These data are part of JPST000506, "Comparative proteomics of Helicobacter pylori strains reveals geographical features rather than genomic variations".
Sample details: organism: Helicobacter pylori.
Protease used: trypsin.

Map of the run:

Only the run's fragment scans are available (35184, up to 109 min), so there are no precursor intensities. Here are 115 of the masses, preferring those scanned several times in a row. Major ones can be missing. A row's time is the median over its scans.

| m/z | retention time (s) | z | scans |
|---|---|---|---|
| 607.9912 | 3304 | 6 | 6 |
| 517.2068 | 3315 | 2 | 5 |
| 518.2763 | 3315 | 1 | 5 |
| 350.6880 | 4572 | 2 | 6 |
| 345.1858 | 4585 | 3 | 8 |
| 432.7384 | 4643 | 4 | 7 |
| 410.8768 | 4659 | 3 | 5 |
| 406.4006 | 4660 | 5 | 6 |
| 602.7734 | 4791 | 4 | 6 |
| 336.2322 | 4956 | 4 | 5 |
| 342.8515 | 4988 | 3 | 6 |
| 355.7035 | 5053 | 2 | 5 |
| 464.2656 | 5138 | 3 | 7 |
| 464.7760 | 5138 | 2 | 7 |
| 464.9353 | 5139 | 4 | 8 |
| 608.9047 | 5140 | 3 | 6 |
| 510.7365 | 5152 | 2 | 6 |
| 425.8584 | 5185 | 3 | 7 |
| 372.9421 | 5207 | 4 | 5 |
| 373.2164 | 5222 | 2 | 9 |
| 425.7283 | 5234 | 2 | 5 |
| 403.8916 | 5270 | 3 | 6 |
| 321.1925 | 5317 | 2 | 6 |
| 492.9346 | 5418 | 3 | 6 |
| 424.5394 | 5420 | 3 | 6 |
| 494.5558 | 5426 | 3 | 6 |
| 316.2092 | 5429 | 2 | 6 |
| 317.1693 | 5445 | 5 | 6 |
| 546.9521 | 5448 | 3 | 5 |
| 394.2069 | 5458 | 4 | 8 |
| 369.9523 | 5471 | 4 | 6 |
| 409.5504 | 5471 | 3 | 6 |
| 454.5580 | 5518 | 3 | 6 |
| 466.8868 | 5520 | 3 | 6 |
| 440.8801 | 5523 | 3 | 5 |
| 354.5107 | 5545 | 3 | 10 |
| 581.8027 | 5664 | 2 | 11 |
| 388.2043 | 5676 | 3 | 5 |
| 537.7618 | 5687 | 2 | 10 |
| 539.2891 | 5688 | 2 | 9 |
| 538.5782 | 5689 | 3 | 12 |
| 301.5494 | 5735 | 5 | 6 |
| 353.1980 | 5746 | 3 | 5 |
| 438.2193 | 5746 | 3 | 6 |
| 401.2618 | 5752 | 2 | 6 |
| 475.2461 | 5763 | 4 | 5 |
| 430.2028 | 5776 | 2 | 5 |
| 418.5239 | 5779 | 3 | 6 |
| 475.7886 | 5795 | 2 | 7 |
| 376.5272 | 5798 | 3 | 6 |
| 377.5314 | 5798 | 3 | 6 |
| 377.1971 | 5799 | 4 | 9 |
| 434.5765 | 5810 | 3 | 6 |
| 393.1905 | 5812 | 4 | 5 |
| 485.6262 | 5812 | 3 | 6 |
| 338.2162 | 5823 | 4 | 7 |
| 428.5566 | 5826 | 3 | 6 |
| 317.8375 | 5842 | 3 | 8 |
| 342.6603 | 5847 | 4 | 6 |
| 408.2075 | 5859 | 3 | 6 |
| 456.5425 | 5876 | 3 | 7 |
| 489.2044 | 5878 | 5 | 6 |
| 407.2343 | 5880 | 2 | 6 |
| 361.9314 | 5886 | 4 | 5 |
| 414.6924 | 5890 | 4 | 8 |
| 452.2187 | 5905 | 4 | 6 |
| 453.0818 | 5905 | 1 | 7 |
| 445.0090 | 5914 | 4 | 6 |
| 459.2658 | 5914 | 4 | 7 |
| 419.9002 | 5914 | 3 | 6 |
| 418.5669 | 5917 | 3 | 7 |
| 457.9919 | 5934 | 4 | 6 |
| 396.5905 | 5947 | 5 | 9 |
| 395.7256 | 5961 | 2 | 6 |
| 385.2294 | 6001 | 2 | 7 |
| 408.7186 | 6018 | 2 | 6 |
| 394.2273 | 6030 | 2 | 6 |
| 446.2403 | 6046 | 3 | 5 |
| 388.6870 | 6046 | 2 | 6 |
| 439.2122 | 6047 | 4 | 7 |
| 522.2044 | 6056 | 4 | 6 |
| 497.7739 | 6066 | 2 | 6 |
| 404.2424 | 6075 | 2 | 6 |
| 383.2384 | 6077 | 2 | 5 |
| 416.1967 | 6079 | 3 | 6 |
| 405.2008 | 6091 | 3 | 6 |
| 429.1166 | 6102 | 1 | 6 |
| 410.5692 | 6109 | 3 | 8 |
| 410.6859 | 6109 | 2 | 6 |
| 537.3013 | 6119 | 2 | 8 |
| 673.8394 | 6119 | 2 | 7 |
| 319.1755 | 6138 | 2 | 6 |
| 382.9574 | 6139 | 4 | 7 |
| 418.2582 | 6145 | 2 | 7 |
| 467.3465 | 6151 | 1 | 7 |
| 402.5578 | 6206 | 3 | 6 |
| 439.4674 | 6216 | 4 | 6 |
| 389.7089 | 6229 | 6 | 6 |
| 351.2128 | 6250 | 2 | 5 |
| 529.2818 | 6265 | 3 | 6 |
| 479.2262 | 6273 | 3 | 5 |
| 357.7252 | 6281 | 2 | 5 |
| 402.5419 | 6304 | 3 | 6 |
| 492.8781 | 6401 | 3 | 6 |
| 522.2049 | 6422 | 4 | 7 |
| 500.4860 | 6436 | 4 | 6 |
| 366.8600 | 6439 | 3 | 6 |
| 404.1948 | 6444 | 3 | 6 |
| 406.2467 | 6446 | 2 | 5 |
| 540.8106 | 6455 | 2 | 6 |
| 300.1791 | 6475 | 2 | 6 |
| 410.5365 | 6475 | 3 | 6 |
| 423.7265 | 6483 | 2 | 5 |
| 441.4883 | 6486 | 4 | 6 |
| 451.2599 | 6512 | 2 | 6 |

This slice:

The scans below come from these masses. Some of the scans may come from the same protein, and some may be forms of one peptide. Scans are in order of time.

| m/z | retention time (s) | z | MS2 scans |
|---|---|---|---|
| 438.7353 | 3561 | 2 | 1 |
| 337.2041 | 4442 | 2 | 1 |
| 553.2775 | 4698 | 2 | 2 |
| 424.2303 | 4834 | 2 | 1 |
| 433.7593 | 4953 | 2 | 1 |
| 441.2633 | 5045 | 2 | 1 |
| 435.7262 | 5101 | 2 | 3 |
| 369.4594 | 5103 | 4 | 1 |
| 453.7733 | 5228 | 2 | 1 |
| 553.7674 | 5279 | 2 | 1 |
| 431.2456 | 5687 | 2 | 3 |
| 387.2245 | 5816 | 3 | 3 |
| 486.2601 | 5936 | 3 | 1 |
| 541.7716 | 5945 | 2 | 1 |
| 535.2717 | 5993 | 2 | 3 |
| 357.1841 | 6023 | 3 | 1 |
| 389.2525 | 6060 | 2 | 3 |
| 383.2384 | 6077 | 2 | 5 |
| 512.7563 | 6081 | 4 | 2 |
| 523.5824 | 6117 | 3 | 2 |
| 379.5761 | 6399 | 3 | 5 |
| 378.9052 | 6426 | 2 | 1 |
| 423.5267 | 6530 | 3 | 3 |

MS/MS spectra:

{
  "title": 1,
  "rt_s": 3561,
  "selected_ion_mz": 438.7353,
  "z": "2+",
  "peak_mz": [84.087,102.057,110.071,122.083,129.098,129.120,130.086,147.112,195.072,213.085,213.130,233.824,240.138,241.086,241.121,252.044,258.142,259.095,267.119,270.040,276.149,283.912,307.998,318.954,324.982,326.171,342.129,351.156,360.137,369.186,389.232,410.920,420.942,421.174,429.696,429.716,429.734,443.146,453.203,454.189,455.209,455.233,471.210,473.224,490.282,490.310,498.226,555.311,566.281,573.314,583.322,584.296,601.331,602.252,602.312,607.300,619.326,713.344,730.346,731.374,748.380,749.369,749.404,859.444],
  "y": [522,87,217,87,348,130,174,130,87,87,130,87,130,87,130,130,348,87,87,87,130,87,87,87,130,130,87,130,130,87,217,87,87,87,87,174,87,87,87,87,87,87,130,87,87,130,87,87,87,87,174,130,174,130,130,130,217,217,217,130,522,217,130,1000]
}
Marked peaks: 102.057 -> E immonium, 129.098 -> y1-H2O, 130.086 -> y1-NH3, 147.112 -> y1, 240.138 -> b2-H2O, 241.121 -> b2-NH3, 258.142 -> b2, 276.149 -> y2, 342.129 -> int EET-H2O, 360.137 -> int EET, 369.186 -> b3-H2O, 389.232 -> y3, 429.734 -> precursor-H2O++, 471.210 -> b4-NH3, 473.224 -> int EETL, 490.282 -> y4, 573.314 -> a5, 583.322 -> b5-H2O, 584.296 -> b5-NH3, 601.331 -> b5, 602.312 -> y5-NH3, 619.326 -> y5, 713.344 -> b6-NH3, 730.346 -> b6, 731.374 -> y6-NH3, 748.380 -> y6
Possible identities:
- KEETLEK [likely]
- EKETLEK [long shot]
More than one sequence is compatible with the scan.
Source protein: Small ribosomal subunit protein bS1 (rpsA, P56008), if the peptide is right

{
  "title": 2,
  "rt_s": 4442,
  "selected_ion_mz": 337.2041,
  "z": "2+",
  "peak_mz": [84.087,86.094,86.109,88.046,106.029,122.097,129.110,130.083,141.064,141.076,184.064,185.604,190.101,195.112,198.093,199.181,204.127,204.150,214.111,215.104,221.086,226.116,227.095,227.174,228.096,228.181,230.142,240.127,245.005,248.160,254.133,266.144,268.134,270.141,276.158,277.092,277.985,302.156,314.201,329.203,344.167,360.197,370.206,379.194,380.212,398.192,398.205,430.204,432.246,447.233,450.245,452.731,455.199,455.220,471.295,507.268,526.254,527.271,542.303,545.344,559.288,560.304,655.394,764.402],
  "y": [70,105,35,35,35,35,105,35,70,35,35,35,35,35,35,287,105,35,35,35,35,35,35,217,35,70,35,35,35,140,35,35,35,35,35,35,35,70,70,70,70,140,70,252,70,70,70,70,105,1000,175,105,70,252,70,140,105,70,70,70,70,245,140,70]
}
Marked peaks: 86.094 -> L/I immonium, 129.110 -> R immonium, 199.181 -> a2, 227.174 -> b2, 228.181 -> b2 13C, 314.201 -> b3, 360.197 -> y4, 430.204 -> y5-NH3, 447.233 -> y5, 542.303 -> y6-H2O, 560.304 -> y6
Possible identities:
- ILSGARG [near certain]
Source protein: Lipoprotein (DD776_04525, A0A2A6Z654)

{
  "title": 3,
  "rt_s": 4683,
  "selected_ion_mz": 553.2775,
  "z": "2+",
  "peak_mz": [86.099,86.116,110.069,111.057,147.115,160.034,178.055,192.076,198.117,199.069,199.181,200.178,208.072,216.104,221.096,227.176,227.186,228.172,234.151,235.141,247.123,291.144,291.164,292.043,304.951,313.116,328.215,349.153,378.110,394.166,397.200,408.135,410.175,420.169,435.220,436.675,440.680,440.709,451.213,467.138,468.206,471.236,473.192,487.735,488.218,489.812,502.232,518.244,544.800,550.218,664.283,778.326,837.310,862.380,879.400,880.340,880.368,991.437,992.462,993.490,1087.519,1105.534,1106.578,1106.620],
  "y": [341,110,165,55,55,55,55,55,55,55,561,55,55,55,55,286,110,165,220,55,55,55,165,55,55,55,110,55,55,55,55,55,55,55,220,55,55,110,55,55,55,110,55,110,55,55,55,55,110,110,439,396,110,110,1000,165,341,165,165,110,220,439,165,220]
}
Marked peaks: 86.099 -> L/I immonium, 147.115 -> y1, 199.181 -> a2, 227.176 -> b2, 234.151 -> y2, 291.164 -> y3, 328.215 -> b3, 435.220 -> y5, 487.735 -> y10-H2O++, 488.218 -> y10-NH3++, 664.283 -> y7, 778.326 -> y8, 862.380 -> y9-NH3, 879.400 -> y9, 992.462 -> y10, 1105.534 -> precursor
Possible identities:
- LLTNNDGSGSK [likely]
- LLTNDNGSGSK [long shot]
More than one sequence is compatible with the scan.

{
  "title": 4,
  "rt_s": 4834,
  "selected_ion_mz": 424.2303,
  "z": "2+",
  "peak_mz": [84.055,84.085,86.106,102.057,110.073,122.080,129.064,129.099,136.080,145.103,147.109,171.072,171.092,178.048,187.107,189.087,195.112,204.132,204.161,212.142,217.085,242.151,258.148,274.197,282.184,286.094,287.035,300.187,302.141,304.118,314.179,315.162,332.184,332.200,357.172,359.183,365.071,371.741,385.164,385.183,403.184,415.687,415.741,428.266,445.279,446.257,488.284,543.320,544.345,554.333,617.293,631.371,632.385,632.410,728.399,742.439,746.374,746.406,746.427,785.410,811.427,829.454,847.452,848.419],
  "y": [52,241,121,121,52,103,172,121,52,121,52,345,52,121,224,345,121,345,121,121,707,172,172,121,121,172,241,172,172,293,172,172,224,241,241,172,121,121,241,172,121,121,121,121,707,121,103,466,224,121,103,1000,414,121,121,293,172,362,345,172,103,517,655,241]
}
Marked peaks: 147.109 -> y1, 187.107 -> y2-NH3, 189.087 -> a2, 204.132 -> y2, 217.085 -> b2, 286.094 -> b3-H2O, 302.141 -> int DSV, 304.118 -> b3, 314.179 -> y3-H2O, 315.162 -> y3-NH3, 332.200 -> y3, 385.164 -> b4-H2O, 403.184 -> b4, 428.266 -> y4-NH3, 445.279 -> y4, 544.345 -> y5, 631.371 -> y6, 632.385 -> y6 13C, 728.399 -> y7-H2O, 746.406 -> y7, 847.452 -> precursor
Possible identities:
- TDSVIQGK [near certain]
Source protein: Small ribosomal subunit protein bS1 (rpsA, P56008)

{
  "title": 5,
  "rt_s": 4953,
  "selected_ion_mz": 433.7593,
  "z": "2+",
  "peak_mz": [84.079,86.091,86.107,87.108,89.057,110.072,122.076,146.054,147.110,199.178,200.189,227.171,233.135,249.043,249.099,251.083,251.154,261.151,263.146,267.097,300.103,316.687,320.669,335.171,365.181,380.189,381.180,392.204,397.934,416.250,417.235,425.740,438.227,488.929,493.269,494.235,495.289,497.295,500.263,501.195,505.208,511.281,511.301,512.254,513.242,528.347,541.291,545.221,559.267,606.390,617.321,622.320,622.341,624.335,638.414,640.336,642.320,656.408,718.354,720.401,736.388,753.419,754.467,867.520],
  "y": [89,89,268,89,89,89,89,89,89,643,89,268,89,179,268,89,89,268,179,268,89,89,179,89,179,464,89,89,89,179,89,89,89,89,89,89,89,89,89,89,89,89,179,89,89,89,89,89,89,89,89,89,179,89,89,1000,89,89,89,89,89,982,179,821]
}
Marked peaks: 84.079 -> K-NH3 immonium, 110.072 -> H immonium, 147.110 -> y1, 199.178 -> a2, 227.171 -> b2, 261.151 -> y2, 320.669 -> y5++, 365.181 -> int HIN, 380.189 -> int IEH, 493.269 -> b4, 494.235 -> int EHIN, 511.301 -> y4, 622.341 -> y5-H2O, 640.336 -> y5, 720.401 -> b6, 736.388 -> y6-NH3, 753.419 -> y6
Possible identities:
- IIEHINK [near certain]
Source protein: Peptidoglycan deacetylase (pgdA, O25080)

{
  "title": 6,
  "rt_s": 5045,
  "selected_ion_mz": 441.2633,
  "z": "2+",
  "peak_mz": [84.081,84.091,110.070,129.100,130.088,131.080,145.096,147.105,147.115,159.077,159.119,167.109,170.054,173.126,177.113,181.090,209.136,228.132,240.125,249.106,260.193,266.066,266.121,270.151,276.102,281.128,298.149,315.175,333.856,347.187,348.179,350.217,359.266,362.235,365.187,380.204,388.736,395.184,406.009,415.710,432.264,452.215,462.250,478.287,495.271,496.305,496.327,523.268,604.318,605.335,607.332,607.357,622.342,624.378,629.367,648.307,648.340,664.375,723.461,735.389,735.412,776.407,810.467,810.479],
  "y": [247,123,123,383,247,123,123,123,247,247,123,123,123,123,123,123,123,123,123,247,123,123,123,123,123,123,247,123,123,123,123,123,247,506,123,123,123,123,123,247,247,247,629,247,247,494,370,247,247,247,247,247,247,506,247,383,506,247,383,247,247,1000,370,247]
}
Marked peaks: 84.081 -> K-NH3 immonium, 110.070 -> H immonium, 129.100 -> y1-H2O, 130.088 -> y1-NH3, 131.080 -> a2, 147.115 -> y1, 159.077 -> b2, 240.125 -> b3-H2O, 260.193 -> y2, 350.217 -> int HVL, 359.266 -> y3, 362.235 -> y6++, 432.264 -> precursor-H2O++, 478.287 -> int QHVL, 495.271 -> a5, 496.327 -> y4, 523.268 -> b5, 604.318 -> b6-H2O, 607.357 -> y5-NH3, 622.342 -> b6, 624.378 -> y5, 723.461 -> y6, 735.412 -> b7, 810.479 -> y7
Possible identities:
- ASVQHVLK [near certain]
Source protein: a variant or close relative of Type I glyceraldehyde-3-phosphate dehydrogenase (BB451_04040, A0AB73QEW8)

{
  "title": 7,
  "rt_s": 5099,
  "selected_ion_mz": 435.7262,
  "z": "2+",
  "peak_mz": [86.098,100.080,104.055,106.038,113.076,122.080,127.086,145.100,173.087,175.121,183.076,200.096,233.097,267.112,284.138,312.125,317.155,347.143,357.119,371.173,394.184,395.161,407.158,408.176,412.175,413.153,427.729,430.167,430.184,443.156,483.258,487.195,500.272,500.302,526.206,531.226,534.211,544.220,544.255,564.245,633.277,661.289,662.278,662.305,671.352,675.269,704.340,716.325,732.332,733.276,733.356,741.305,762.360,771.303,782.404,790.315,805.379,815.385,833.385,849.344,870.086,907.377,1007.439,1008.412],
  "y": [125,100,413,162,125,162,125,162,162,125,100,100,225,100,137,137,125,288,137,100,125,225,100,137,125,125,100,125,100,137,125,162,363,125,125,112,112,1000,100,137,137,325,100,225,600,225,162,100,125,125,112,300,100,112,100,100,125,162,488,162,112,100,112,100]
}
Marked peaks: 86.098 -> L/I immonium, 175.121 -> y1, 183.076 -> b2-NH3, 200.096 -> b2, 371.173 -> b4, 483.258 -> y4-NH3, 500.272 -> y4, 671.352 -> y6, 782.404 -> y7-NH3
Possible identities:
- AQGNPIDR [very likely]
Source protein: IceA1 (iceA1, M9NUG5)

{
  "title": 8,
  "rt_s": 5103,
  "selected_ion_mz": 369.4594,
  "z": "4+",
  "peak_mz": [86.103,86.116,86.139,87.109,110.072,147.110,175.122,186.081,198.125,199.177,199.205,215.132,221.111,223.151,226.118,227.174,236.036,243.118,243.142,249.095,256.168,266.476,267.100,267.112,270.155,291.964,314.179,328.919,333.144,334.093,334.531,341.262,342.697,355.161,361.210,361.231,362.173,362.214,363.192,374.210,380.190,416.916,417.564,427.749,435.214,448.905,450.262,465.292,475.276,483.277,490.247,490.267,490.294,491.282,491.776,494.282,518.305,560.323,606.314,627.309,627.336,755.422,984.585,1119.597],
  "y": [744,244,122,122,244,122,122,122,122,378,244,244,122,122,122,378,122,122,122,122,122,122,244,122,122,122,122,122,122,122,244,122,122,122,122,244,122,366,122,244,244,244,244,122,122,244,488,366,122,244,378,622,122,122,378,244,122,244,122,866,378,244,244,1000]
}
Compared with scan 5, the neutral mass is about 608.30 Da heavier. Recurring here: scan 5's b2. Moved by the same mass: scan 5's y1 to 755.422 (y6 here), y4 to 1119.597 (y9 here).
Marked peaks: 110.072 -> H immonium, 175.122 -> y1, 199.177 -> a2, 227.174 -> b2, 361.210 -> y3, 380.190 -> int IEH, 475.276 -> b4-H2O, 483.277 -> y8-NH3++, 490.267 -> y4, 491.776 -> y8++, 560.323 -> y9++, 627.309 -> y5, 755.422 -> y6, 1119.597 -> y9
Possible identities:
- IIEHINKHESVR [near certain]
Source protein: a variant or close relative of Peptidoglycan deacetylase (pgdA, O25080)

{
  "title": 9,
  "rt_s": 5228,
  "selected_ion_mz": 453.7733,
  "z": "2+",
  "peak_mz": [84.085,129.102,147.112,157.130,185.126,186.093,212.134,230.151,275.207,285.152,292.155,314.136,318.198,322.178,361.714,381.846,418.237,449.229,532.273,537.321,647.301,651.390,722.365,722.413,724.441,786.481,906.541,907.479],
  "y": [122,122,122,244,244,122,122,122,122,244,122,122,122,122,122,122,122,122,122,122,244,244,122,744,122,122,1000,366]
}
Marked peaks: 129.102 -> y1-H2O, 147.112 -> y1, 157.130 -> a2, 185.126 -> b2, 275.207 -> y2, 285.152 -> int ANV, 361.714 -> y6++, 418.237 -> y7++, 537.321 -> y4, 651.390 -> y5, 722.413 -> y6, 906.541 -> precursor
Possible identities:
- AIANVYKK [near certain]
Source protein: Outer membrane protein assembly factor BamD (bamD, O25930)

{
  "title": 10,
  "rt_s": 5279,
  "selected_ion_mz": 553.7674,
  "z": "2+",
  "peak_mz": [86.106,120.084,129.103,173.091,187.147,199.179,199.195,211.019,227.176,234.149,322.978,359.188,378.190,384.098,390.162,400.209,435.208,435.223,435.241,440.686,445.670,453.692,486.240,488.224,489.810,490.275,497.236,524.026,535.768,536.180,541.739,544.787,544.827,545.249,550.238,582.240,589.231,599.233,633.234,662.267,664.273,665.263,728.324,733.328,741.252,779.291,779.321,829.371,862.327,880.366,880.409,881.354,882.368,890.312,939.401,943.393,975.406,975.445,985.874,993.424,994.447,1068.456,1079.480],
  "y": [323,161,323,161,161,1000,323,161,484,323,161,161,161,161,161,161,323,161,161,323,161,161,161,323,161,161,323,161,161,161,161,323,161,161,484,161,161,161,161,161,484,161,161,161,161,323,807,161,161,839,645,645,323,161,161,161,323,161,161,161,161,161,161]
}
Marked peaks: 129.103 -> y1-H2O, 199.179 -> a2, 227.176 -> b2, 234.149 -> y2, 378.190 -> y4, 390.162 -> y8++, 435.223 -> y5, 440.686 -> y9++, 488.224 -> y10-H2O++, 497.236 -> y10++, 545.249 -> precursor-NH3++, 550.238 -> y6, 665.263 -> y7, 779.321 -> y8, 862.327 -> y9-H2O, 880.366 -> y9, 881.354 -> y9 13C, 882.368 -> y9 13C2, 943.393 -> b10-NH3, 975.445 -> y10-H2O, 993.424 -> y10
Possible identities:
- LLTNDN[Deamidated]GSGSK [very likely]
Source protein: HopQ (hopQ, Q3KRW4)

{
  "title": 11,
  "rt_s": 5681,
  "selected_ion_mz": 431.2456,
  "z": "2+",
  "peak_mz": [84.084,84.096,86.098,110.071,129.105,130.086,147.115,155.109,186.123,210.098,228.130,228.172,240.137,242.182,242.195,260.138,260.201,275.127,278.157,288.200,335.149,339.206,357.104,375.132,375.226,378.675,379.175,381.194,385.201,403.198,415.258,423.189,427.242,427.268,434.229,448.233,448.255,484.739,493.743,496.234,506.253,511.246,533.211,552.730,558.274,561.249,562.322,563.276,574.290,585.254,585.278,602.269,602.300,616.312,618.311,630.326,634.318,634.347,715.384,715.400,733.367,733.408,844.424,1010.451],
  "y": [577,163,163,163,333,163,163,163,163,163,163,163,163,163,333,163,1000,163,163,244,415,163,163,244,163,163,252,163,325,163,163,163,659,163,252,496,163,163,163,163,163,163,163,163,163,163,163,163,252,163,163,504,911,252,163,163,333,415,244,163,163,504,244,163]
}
Marked peaks: 86.098 -> L/I immonium, 129.105 -> y1-H2O, 130.086 -> y1-NH3, 147.115 -> y1, 228.172 -> b2, 260.201 -> y2, 339.206 -> b3-NH3, 375.132 -> int QMD, 375.226 -> y3, 506.253 -> y4, 585.278 -> b5-NH3, 602.300 -> b5, 616.312 -> y5-H2O, 634.318 -> y5, 715.384 -> b6, 733.408 -> y6
Possible identities:
- KVQMDIK [near certain]
Source protein: Small ribosomal subunit protein uS13 (rpsM, P56020)

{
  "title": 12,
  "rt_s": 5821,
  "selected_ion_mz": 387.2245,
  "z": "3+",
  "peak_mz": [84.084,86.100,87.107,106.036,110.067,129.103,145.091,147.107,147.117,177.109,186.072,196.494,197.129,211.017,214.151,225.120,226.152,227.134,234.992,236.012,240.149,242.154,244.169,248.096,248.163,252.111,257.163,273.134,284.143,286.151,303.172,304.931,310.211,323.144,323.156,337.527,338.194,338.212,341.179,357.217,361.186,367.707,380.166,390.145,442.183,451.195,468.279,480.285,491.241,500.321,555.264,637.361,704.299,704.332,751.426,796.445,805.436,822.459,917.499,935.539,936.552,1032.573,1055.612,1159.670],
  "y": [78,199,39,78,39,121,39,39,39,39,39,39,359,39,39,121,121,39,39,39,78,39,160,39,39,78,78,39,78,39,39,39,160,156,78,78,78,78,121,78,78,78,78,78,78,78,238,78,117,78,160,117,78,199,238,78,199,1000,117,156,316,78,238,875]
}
Marked peaks: 84.084 -> K-NH3 immonium, 129.103 -> y1-H2O, 147.117 -> y1, 197.129 -> a2, 225.120 -> b2, 226.152 -> y2-H2O, 227.134 -> y2-NH3, 242.154 -> y4-NH3++, 244.169 -> y2, 310.211 -> a3, 323.144 -> int ANH, 338.212 -> b3, 367.707 -> y6-NH3++, 380.166 -> int NHQ, 468.279 -> y8++, 500.321 -> y4, 637.361 -> y5, 751.426 -> y6, 805.436 -> y7-NH3, 822.459 -> y7, 935.539 -> y8, 1159.670 -> precursor
Possible identities:
- [Gln->pyro-Glu]-QLIANHQKPK [near certain]
Source protein: a variant or close relative of Potassium channel protein (EGV97_02945, A0A1V3A3V3)

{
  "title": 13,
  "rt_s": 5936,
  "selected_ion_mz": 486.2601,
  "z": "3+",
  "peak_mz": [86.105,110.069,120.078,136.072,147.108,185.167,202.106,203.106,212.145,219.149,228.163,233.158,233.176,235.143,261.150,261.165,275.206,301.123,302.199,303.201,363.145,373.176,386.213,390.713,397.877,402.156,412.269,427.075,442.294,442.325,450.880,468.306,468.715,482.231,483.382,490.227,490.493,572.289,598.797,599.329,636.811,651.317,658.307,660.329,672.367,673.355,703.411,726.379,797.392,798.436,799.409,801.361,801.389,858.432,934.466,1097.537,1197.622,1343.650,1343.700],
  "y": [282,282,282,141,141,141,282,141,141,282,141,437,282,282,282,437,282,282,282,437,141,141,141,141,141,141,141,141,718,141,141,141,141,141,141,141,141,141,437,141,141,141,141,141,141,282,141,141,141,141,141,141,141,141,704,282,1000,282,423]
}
Marked peaks: 110.069 -> H immonium, 120.078 -> F immonium, 136.072 -> Y immonium, 147.108 -> y1, 233.158 -> a2, 261.165 -> b2, 275.206 -> y2, 390.713 -> y7-NH3++, 412.269 -> y3, 598.797 -> y10++, 660.329 -> b5, 672.367 -> y11++, 726.379 -> y6, 797.392 -> y7, 934.466 -> y8, 1097.537 -> y9, 1343.700 -> y11
Possible identities:
- LFVYHAENAHKK [near certain]
Source protein: Protoporphyrinogen IX oxidase (HP_1484, O26018) (or a close relative)

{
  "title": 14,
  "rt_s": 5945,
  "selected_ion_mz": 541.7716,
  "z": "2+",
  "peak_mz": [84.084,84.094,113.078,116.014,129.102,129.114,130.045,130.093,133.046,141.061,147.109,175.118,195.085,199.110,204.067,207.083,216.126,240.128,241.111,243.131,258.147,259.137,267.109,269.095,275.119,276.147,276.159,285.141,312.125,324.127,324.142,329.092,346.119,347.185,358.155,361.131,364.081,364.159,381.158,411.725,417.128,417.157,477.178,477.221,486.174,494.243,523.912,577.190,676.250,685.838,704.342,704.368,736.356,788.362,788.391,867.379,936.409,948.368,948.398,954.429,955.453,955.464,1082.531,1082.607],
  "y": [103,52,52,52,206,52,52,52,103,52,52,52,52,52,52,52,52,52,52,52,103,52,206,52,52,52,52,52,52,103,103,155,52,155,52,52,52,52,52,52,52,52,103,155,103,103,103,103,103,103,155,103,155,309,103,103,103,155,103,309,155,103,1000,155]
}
Marked peaks: 129.102 -> y1-H2O, 147.109 -> y1, 199.110 -> b2-NH3, 216.126 -> b2, 258.147 -> y2-H2O, 259.137 -> y2-NH3, 276.159 -> y2, 312.125 -> b5++, 347.185 -> y3, 358.155 -> int DEI, 477.178 -> b4-NH3, 494.243 -> b4, 704.342 -> y6, 736.356 -> b6, 867.379 -> y7, 936.409 -> b8, 954.429 -> y8
Possible identities:
- KSYDEIAEK [near certain]
Source protein: DNA-directed RNA polymerase subunit alpha (rpoA, P56001)

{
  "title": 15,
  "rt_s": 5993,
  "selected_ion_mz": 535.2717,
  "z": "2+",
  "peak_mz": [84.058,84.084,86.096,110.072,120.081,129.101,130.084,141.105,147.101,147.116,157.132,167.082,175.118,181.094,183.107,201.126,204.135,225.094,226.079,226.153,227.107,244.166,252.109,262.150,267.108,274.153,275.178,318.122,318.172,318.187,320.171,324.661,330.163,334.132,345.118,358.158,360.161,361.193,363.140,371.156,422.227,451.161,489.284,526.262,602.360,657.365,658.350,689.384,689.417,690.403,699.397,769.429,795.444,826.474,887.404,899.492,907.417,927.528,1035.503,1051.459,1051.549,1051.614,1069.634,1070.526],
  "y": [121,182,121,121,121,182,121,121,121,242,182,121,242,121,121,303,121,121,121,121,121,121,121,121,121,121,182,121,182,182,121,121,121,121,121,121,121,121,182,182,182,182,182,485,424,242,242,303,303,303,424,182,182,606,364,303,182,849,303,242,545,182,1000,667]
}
Marked peaks: 86.096 -> L/I immonium, 110.072 -> H immonium, 175.118 -> y1, 226.079 -> b2-H2O, 262.150 -> y2, 363.140 -> b3-H2O, 451.161 -> b4-NH3, 489.284 -> y4, 526.262 -> precursor-H2O++, 602.360 -> y5, 689.384 -> y6, 826.474 -> y7
Possible identities:
- ENHSINISR [near certain]
Source protein: Small ribosomal subunit protein bS1 (rpsA, P56008)

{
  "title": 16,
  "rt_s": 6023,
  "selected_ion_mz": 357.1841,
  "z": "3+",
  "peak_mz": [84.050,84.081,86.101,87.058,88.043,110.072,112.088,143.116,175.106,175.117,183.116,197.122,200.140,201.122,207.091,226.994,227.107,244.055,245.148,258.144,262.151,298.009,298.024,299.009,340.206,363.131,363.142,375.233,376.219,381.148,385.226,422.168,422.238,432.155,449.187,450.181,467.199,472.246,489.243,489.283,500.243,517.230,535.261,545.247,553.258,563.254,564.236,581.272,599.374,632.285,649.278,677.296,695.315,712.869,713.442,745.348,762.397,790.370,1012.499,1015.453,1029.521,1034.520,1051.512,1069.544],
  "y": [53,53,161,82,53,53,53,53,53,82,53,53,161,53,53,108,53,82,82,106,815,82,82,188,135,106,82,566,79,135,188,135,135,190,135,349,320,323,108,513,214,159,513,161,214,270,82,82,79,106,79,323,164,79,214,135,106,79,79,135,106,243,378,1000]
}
The same neutral mass as scan 15, at another charge and at about the same time. The peaks in common include scan 15's y1, y2 and y4.
Marked peaks: 87.058 -> N immonium, 110.072 -> H immonium, 112.088 -> R-NH3 immonium, 175.117 -> y1, 245.148 -> y4++, 262.151 -> y2, 363.142 -> b3-H2O, 375.233 -> y3, 381.148 -> b3, 450.181 -> b4-H2O, 472.246 -> y4-NH3, 489.283 -> y4, 563.254 -> b5-H2O, 564.236 -> b5-NH3, 581.272 -> b5, 677.296 -> b6-H2O, 695.315 -> b6, 790.370 -> b7-H2O, 1069.544 -> precursor
Possible identities:
- ENHSINISR [near certain]
Source protein: Small ribosomal subunit protein bS1 (rpsA, P56008)

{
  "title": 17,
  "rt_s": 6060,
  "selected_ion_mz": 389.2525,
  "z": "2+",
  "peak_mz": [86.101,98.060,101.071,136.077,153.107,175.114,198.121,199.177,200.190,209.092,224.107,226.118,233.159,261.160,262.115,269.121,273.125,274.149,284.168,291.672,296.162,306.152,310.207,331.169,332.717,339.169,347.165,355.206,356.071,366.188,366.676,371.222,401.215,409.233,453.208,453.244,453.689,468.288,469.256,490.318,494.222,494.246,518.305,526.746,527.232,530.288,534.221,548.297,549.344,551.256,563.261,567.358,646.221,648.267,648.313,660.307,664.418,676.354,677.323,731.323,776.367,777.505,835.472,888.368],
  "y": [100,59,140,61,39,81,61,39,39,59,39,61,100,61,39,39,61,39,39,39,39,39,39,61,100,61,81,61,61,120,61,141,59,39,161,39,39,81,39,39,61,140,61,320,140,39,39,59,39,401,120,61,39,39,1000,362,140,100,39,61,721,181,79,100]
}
Marked peaks: 284.168 -> y2, 310.207 -> b3, 332.717 -> y6++, 355.206 -> y3, 468.288 -> y4, 567.358 -> y5, 664.418 -> y6
Possible identities:
- IPVIAHK [very likely]
Source protein: Outer membrane protein (EGM89_03375, A0AB74KM56)

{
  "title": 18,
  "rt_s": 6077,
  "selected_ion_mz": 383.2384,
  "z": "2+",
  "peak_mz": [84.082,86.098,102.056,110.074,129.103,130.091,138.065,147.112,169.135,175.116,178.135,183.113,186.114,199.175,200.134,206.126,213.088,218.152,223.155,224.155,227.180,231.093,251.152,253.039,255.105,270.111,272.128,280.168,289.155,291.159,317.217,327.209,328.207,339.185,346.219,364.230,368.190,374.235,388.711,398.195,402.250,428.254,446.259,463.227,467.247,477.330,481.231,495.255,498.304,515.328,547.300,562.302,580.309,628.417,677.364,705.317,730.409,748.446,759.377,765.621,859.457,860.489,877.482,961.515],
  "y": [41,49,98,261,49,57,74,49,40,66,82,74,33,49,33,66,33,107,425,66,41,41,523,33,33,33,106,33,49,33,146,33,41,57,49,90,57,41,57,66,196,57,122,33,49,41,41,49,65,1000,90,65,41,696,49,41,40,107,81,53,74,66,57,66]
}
Marked peaks: 84.082 -> K-NH3 immonium, 86.098 -> L/I immonium, 110.074 -> H immonium, 129.103 -> y1-H2O, 130.091 -> y1-NH3, 147.112 -> y1, 218.152 -> y2, 223.155 -> a2, 224.155 -> a2 13C, 227.180 -> int LL, 251.152 -> b2, 346.219 -> b3-H2O, 364.230 -> b3, 374.235 -> precursor-H2O++, 402.250 -> y4, 498.304 -> y5-NH3, 515.328 -> y5, 628.417 -> y6
Possible identities:
- HLLPSAK [very likely]
Source protein: a variant or close relative of Replication-associated recombination protein A (C2R72_08780, A0A2T6V0U6)

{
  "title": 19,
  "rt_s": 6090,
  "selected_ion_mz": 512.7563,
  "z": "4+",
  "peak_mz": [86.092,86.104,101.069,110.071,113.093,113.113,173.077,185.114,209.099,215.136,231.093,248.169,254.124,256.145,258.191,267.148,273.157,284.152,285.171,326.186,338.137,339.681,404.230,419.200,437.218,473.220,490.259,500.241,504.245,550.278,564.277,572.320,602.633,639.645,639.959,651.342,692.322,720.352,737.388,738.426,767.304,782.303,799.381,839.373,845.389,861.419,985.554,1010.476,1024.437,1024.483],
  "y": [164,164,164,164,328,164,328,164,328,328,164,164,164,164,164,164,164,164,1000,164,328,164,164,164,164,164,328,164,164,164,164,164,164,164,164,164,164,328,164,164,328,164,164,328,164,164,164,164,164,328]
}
Marked peaks: 101.069 -> Q immonium, 110.071 -> H immonium, 248.169 -> y2, 473.220 -> y4-NH3, 490.259 -> y4, 504.245 -> b9-NH3++, 861.419 -> y7, 1024.483 -> y8
Possible identities:
- [Carbamidomethyl]-LEAHVTTSKYQQDNQTK [long shot]
- LEAHVTTSK[Carbamidomethyl]YQQDNQTK [long shot]
- LEAH[Carbamidomethyl]VTTSKYQQDNQTK [long shot]
Too few site-determining ions to place the modification firmly.
Source protein: a variant or close relative of HopQ (hopQ, Q3KRW4), if the peptide is right

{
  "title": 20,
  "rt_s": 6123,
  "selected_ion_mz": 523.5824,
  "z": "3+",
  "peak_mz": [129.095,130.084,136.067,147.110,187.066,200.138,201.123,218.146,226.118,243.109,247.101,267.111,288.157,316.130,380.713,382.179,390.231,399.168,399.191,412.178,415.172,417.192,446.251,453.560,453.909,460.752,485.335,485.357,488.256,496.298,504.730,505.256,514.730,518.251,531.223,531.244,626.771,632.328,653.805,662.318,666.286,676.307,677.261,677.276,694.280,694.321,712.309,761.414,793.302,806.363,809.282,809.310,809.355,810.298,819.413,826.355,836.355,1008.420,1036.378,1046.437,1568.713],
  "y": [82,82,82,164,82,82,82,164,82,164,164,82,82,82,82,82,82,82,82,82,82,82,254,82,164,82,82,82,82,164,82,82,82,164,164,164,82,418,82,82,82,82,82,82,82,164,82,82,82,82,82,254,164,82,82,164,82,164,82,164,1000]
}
Marked peaks: 130.084 -> y1-NH3, 136.067 -> b2-NH3++, 147.110 -> y1, 200.138 -> y2-H2O, 201.123 -> y2-NH3, 218.146 -> y2, 288.157 -> b2, 380.713 -> y7++, 399.191 -> b3-H2O, 417.192 -> b3, 446.251 -> y4, 504.730 -> b8++, 531.244 -> b4, 626.771 -> b10++, 632.328 -> y6, 676.307 -> b11++, 677.276 -> b5-NH3, 694.280 -> b5, 809.310 -> b6, 1008.420 -> b8, 1568.713 -> precursor
Possible identities:
- RMENYN[Deamidated]KADEVAK [near certain]
Source protein: Protein translocase subunit SecA (secA, O25475)

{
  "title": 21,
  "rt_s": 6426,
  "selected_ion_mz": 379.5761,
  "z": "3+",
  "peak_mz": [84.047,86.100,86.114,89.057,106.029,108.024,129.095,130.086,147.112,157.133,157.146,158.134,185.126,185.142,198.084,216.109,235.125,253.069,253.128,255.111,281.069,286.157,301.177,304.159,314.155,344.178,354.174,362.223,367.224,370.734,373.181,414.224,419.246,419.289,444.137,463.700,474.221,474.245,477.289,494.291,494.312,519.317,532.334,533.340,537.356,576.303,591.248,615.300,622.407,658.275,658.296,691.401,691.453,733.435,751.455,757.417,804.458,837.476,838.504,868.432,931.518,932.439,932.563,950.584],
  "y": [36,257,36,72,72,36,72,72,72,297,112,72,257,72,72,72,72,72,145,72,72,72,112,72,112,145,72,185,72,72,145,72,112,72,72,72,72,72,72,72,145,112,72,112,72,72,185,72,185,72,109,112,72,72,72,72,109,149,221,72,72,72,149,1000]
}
Marked peaks: 84.047 -> Q-NH3 immonium, 130.086 -> y1-NH3, 147.112 -> y1, 157.133 -> a2, 158.134 -> a2 13C, 185.126 -> b2, 367.224 -> b4-H2O, 419.246 -> y7++, 477.289 -> y4-NH3, 494.312 -> y4, 532.334 -> y9++, 622.407 -> y5, 733.435 -> y6-NH3, 837.476 -> y7, 932.563 -> y8-H2O, 950.584 -> y8
Possible identities:
- ALLSQKPHLK at M+2 [toss-up]
- AILSQKPHLK at M+2 [toss-up]
Leucine and isoleucine cannot be told apart here.
Source protein: Ribosomal RNA small subunit methyltransferase H (rsmH, A0AAE7P806)

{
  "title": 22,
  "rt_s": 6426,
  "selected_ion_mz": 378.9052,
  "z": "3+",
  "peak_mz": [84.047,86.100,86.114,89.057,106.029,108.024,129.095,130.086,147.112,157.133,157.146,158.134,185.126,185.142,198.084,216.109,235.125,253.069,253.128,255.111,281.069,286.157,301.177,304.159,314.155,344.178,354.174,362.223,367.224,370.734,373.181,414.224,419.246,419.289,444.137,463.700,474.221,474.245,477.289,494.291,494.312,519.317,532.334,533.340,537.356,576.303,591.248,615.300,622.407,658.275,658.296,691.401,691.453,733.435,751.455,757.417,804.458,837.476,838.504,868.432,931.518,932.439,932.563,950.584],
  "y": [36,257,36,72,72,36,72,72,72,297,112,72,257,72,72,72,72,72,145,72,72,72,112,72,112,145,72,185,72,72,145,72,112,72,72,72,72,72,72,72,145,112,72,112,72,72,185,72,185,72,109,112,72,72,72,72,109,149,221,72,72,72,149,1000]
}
Marked peaks: 84.047 -> Q-NH3 immonium, 130.086 -> y1-NH3, 147.112 -> y1, 157.133 -> a2, 158.134 -> a2 13C, 185.126 -> b2, 367.224 -> b4-H2O, 419.246 -> y7++, 477.289 -> y4-NH3, 494.312 -> y4, 532.334 -> y9++, 622.407 -> y5, 733.435 -> y6-NH3, 837.476 -> y7, 932.563 -> y8-H2O, 950.584 -> y8
Possible identities:
- ALLSQKPHLK [toss-up]
- AILSQKPHLK [toss-up]
Leucine and isoleucine cannot be told apart here.
Source protein: Ribosomal RNA small subunit methyltransferase H (rsmH, A0AAE7P806)

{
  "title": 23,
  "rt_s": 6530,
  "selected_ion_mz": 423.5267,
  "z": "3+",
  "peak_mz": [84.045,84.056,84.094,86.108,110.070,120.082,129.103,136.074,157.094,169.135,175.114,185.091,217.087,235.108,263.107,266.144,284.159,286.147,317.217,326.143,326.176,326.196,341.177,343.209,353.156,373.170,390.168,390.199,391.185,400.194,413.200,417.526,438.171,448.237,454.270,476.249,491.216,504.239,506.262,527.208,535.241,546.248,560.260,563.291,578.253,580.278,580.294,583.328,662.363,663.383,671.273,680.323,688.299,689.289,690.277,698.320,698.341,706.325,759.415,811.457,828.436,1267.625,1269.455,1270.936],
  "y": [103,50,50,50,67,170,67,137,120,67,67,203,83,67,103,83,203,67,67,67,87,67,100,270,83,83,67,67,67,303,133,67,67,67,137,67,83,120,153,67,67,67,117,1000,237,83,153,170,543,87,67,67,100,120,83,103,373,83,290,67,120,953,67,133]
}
Marked peaks: 84.045 -> E-H2O immonium, 110.070 -> H immonium, 120.082 -> F immonium, 136.074 -> Y immonium, 235.108 -> y2-H2O, 286.147 -> b2, 390.168 -> y3, 400.194 -> b3, 417.526 -> precursor-H2O+++, 491.216 -> y4, 546.248 -> b4-NH3, 560.260 -> y5-H2O, 578.253 -> y5, 688.299 -> y6-H2O, 689.289 -> y6-NH3, 706.325 -> y6
Possible identities:
- RENYQSTHSF [near certain]
Source protein: Hydrogenase/urease maturation factor HypB (hypB, Q9ZKU8)
Apparently also in the isolation window: SPVGYPAR/2 at m/z 423.73, with 175.114 -> y1, 185.091 -> b2, 284.159 -> b3, 341.177 -> b4, 343.209 -> y3, 504.239 -> b5, 506.262 -> y4, 563.291 -> y5, 662.363 -> y6, 759.415 -> y7

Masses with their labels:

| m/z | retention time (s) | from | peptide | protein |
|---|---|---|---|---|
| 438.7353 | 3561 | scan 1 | KEETLEK (uncertain) | rpsA, if the peptide is right |
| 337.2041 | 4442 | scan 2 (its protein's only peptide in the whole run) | ILSGARG | Lipoprotein (A0A2A6Z654) (rests on one peptide) |
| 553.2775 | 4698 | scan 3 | LLTNNDGSGSK (uncertain) | - |
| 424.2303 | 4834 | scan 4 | TDSVIQGK | rpsA |
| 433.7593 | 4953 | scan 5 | IIEHINK | pgdA |
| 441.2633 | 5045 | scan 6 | ASVQHVLK | a variant or close relative of Type I glyceraldehyde-3-phosphate dehydrogenase (A0AB73QEW8) |
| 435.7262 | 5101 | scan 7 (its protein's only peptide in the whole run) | AQGNPIDR | iceA1 (rests on one peptide) |
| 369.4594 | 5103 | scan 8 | IIEHINKHESVR | a variant or close relative of pgdA |
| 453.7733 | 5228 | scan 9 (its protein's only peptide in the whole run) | AIANVYKK | bamD (rests on one peptide) |
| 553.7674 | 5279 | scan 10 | LLTNDN[Deamidated]GSGSK | hopQ |
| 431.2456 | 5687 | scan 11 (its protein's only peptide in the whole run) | KVQMDIK | rpsM (rests on one peptide) |
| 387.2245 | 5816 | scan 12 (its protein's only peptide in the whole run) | [Gln->pyro-Glu]-QLIANHQKPK | a variant or close relative of Potassium channel protein (A0A1V3A3V3) (rests on one peptide) |
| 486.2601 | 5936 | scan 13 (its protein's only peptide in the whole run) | LFVYHAENAHKK | HP_1484 (or a close relative) (rests on one peptide) |
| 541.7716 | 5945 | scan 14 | KSYDEIAEK | rpoA |
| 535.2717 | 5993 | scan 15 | ENHSINISR | rpsA |
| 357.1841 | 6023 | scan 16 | ENHSINISR | rpsA |
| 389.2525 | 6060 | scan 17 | IPVIAHK | Outer membrane protein (A0AB74KM56) |
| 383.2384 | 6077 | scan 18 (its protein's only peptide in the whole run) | HLLPSAK | a variant or close relative of Replication-associated recombination protein A (A0A2T6V0U6) (rests on one peptide) |
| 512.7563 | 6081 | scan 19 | [Carbamidomethyl]-LEAHVTTSKYQQDNQTK (only a guess) | a variant or close relative of hopQ, if the peptide is right |
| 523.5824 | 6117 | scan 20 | RMENYN[Deamidated]KADEVAK | secA |
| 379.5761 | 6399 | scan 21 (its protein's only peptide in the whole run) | ALLSQKPHLK at M+2 (I or L uncertain) | rsmH (rests on one peptide) |
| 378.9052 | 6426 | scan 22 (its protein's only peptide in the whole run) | ALLSQKPHLK (I or L uncertain) | rsmH (rests on one peptide) |
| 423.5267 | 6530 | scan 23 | RENYQSTHSF | hypB |

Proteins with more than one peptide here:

- Scans 4, 15 and 16: 2 peptides of Small ribosomal subunit protein bS1 (rpsA, P56008). These scans cover residues 174-182 and 460-467 of its 556 residues. Scan 1 may belong here too.
- Scans 5 and 8: 2 peptides of Peptidoglycan deacetylase (pgdA, O25080) or of its close relatives.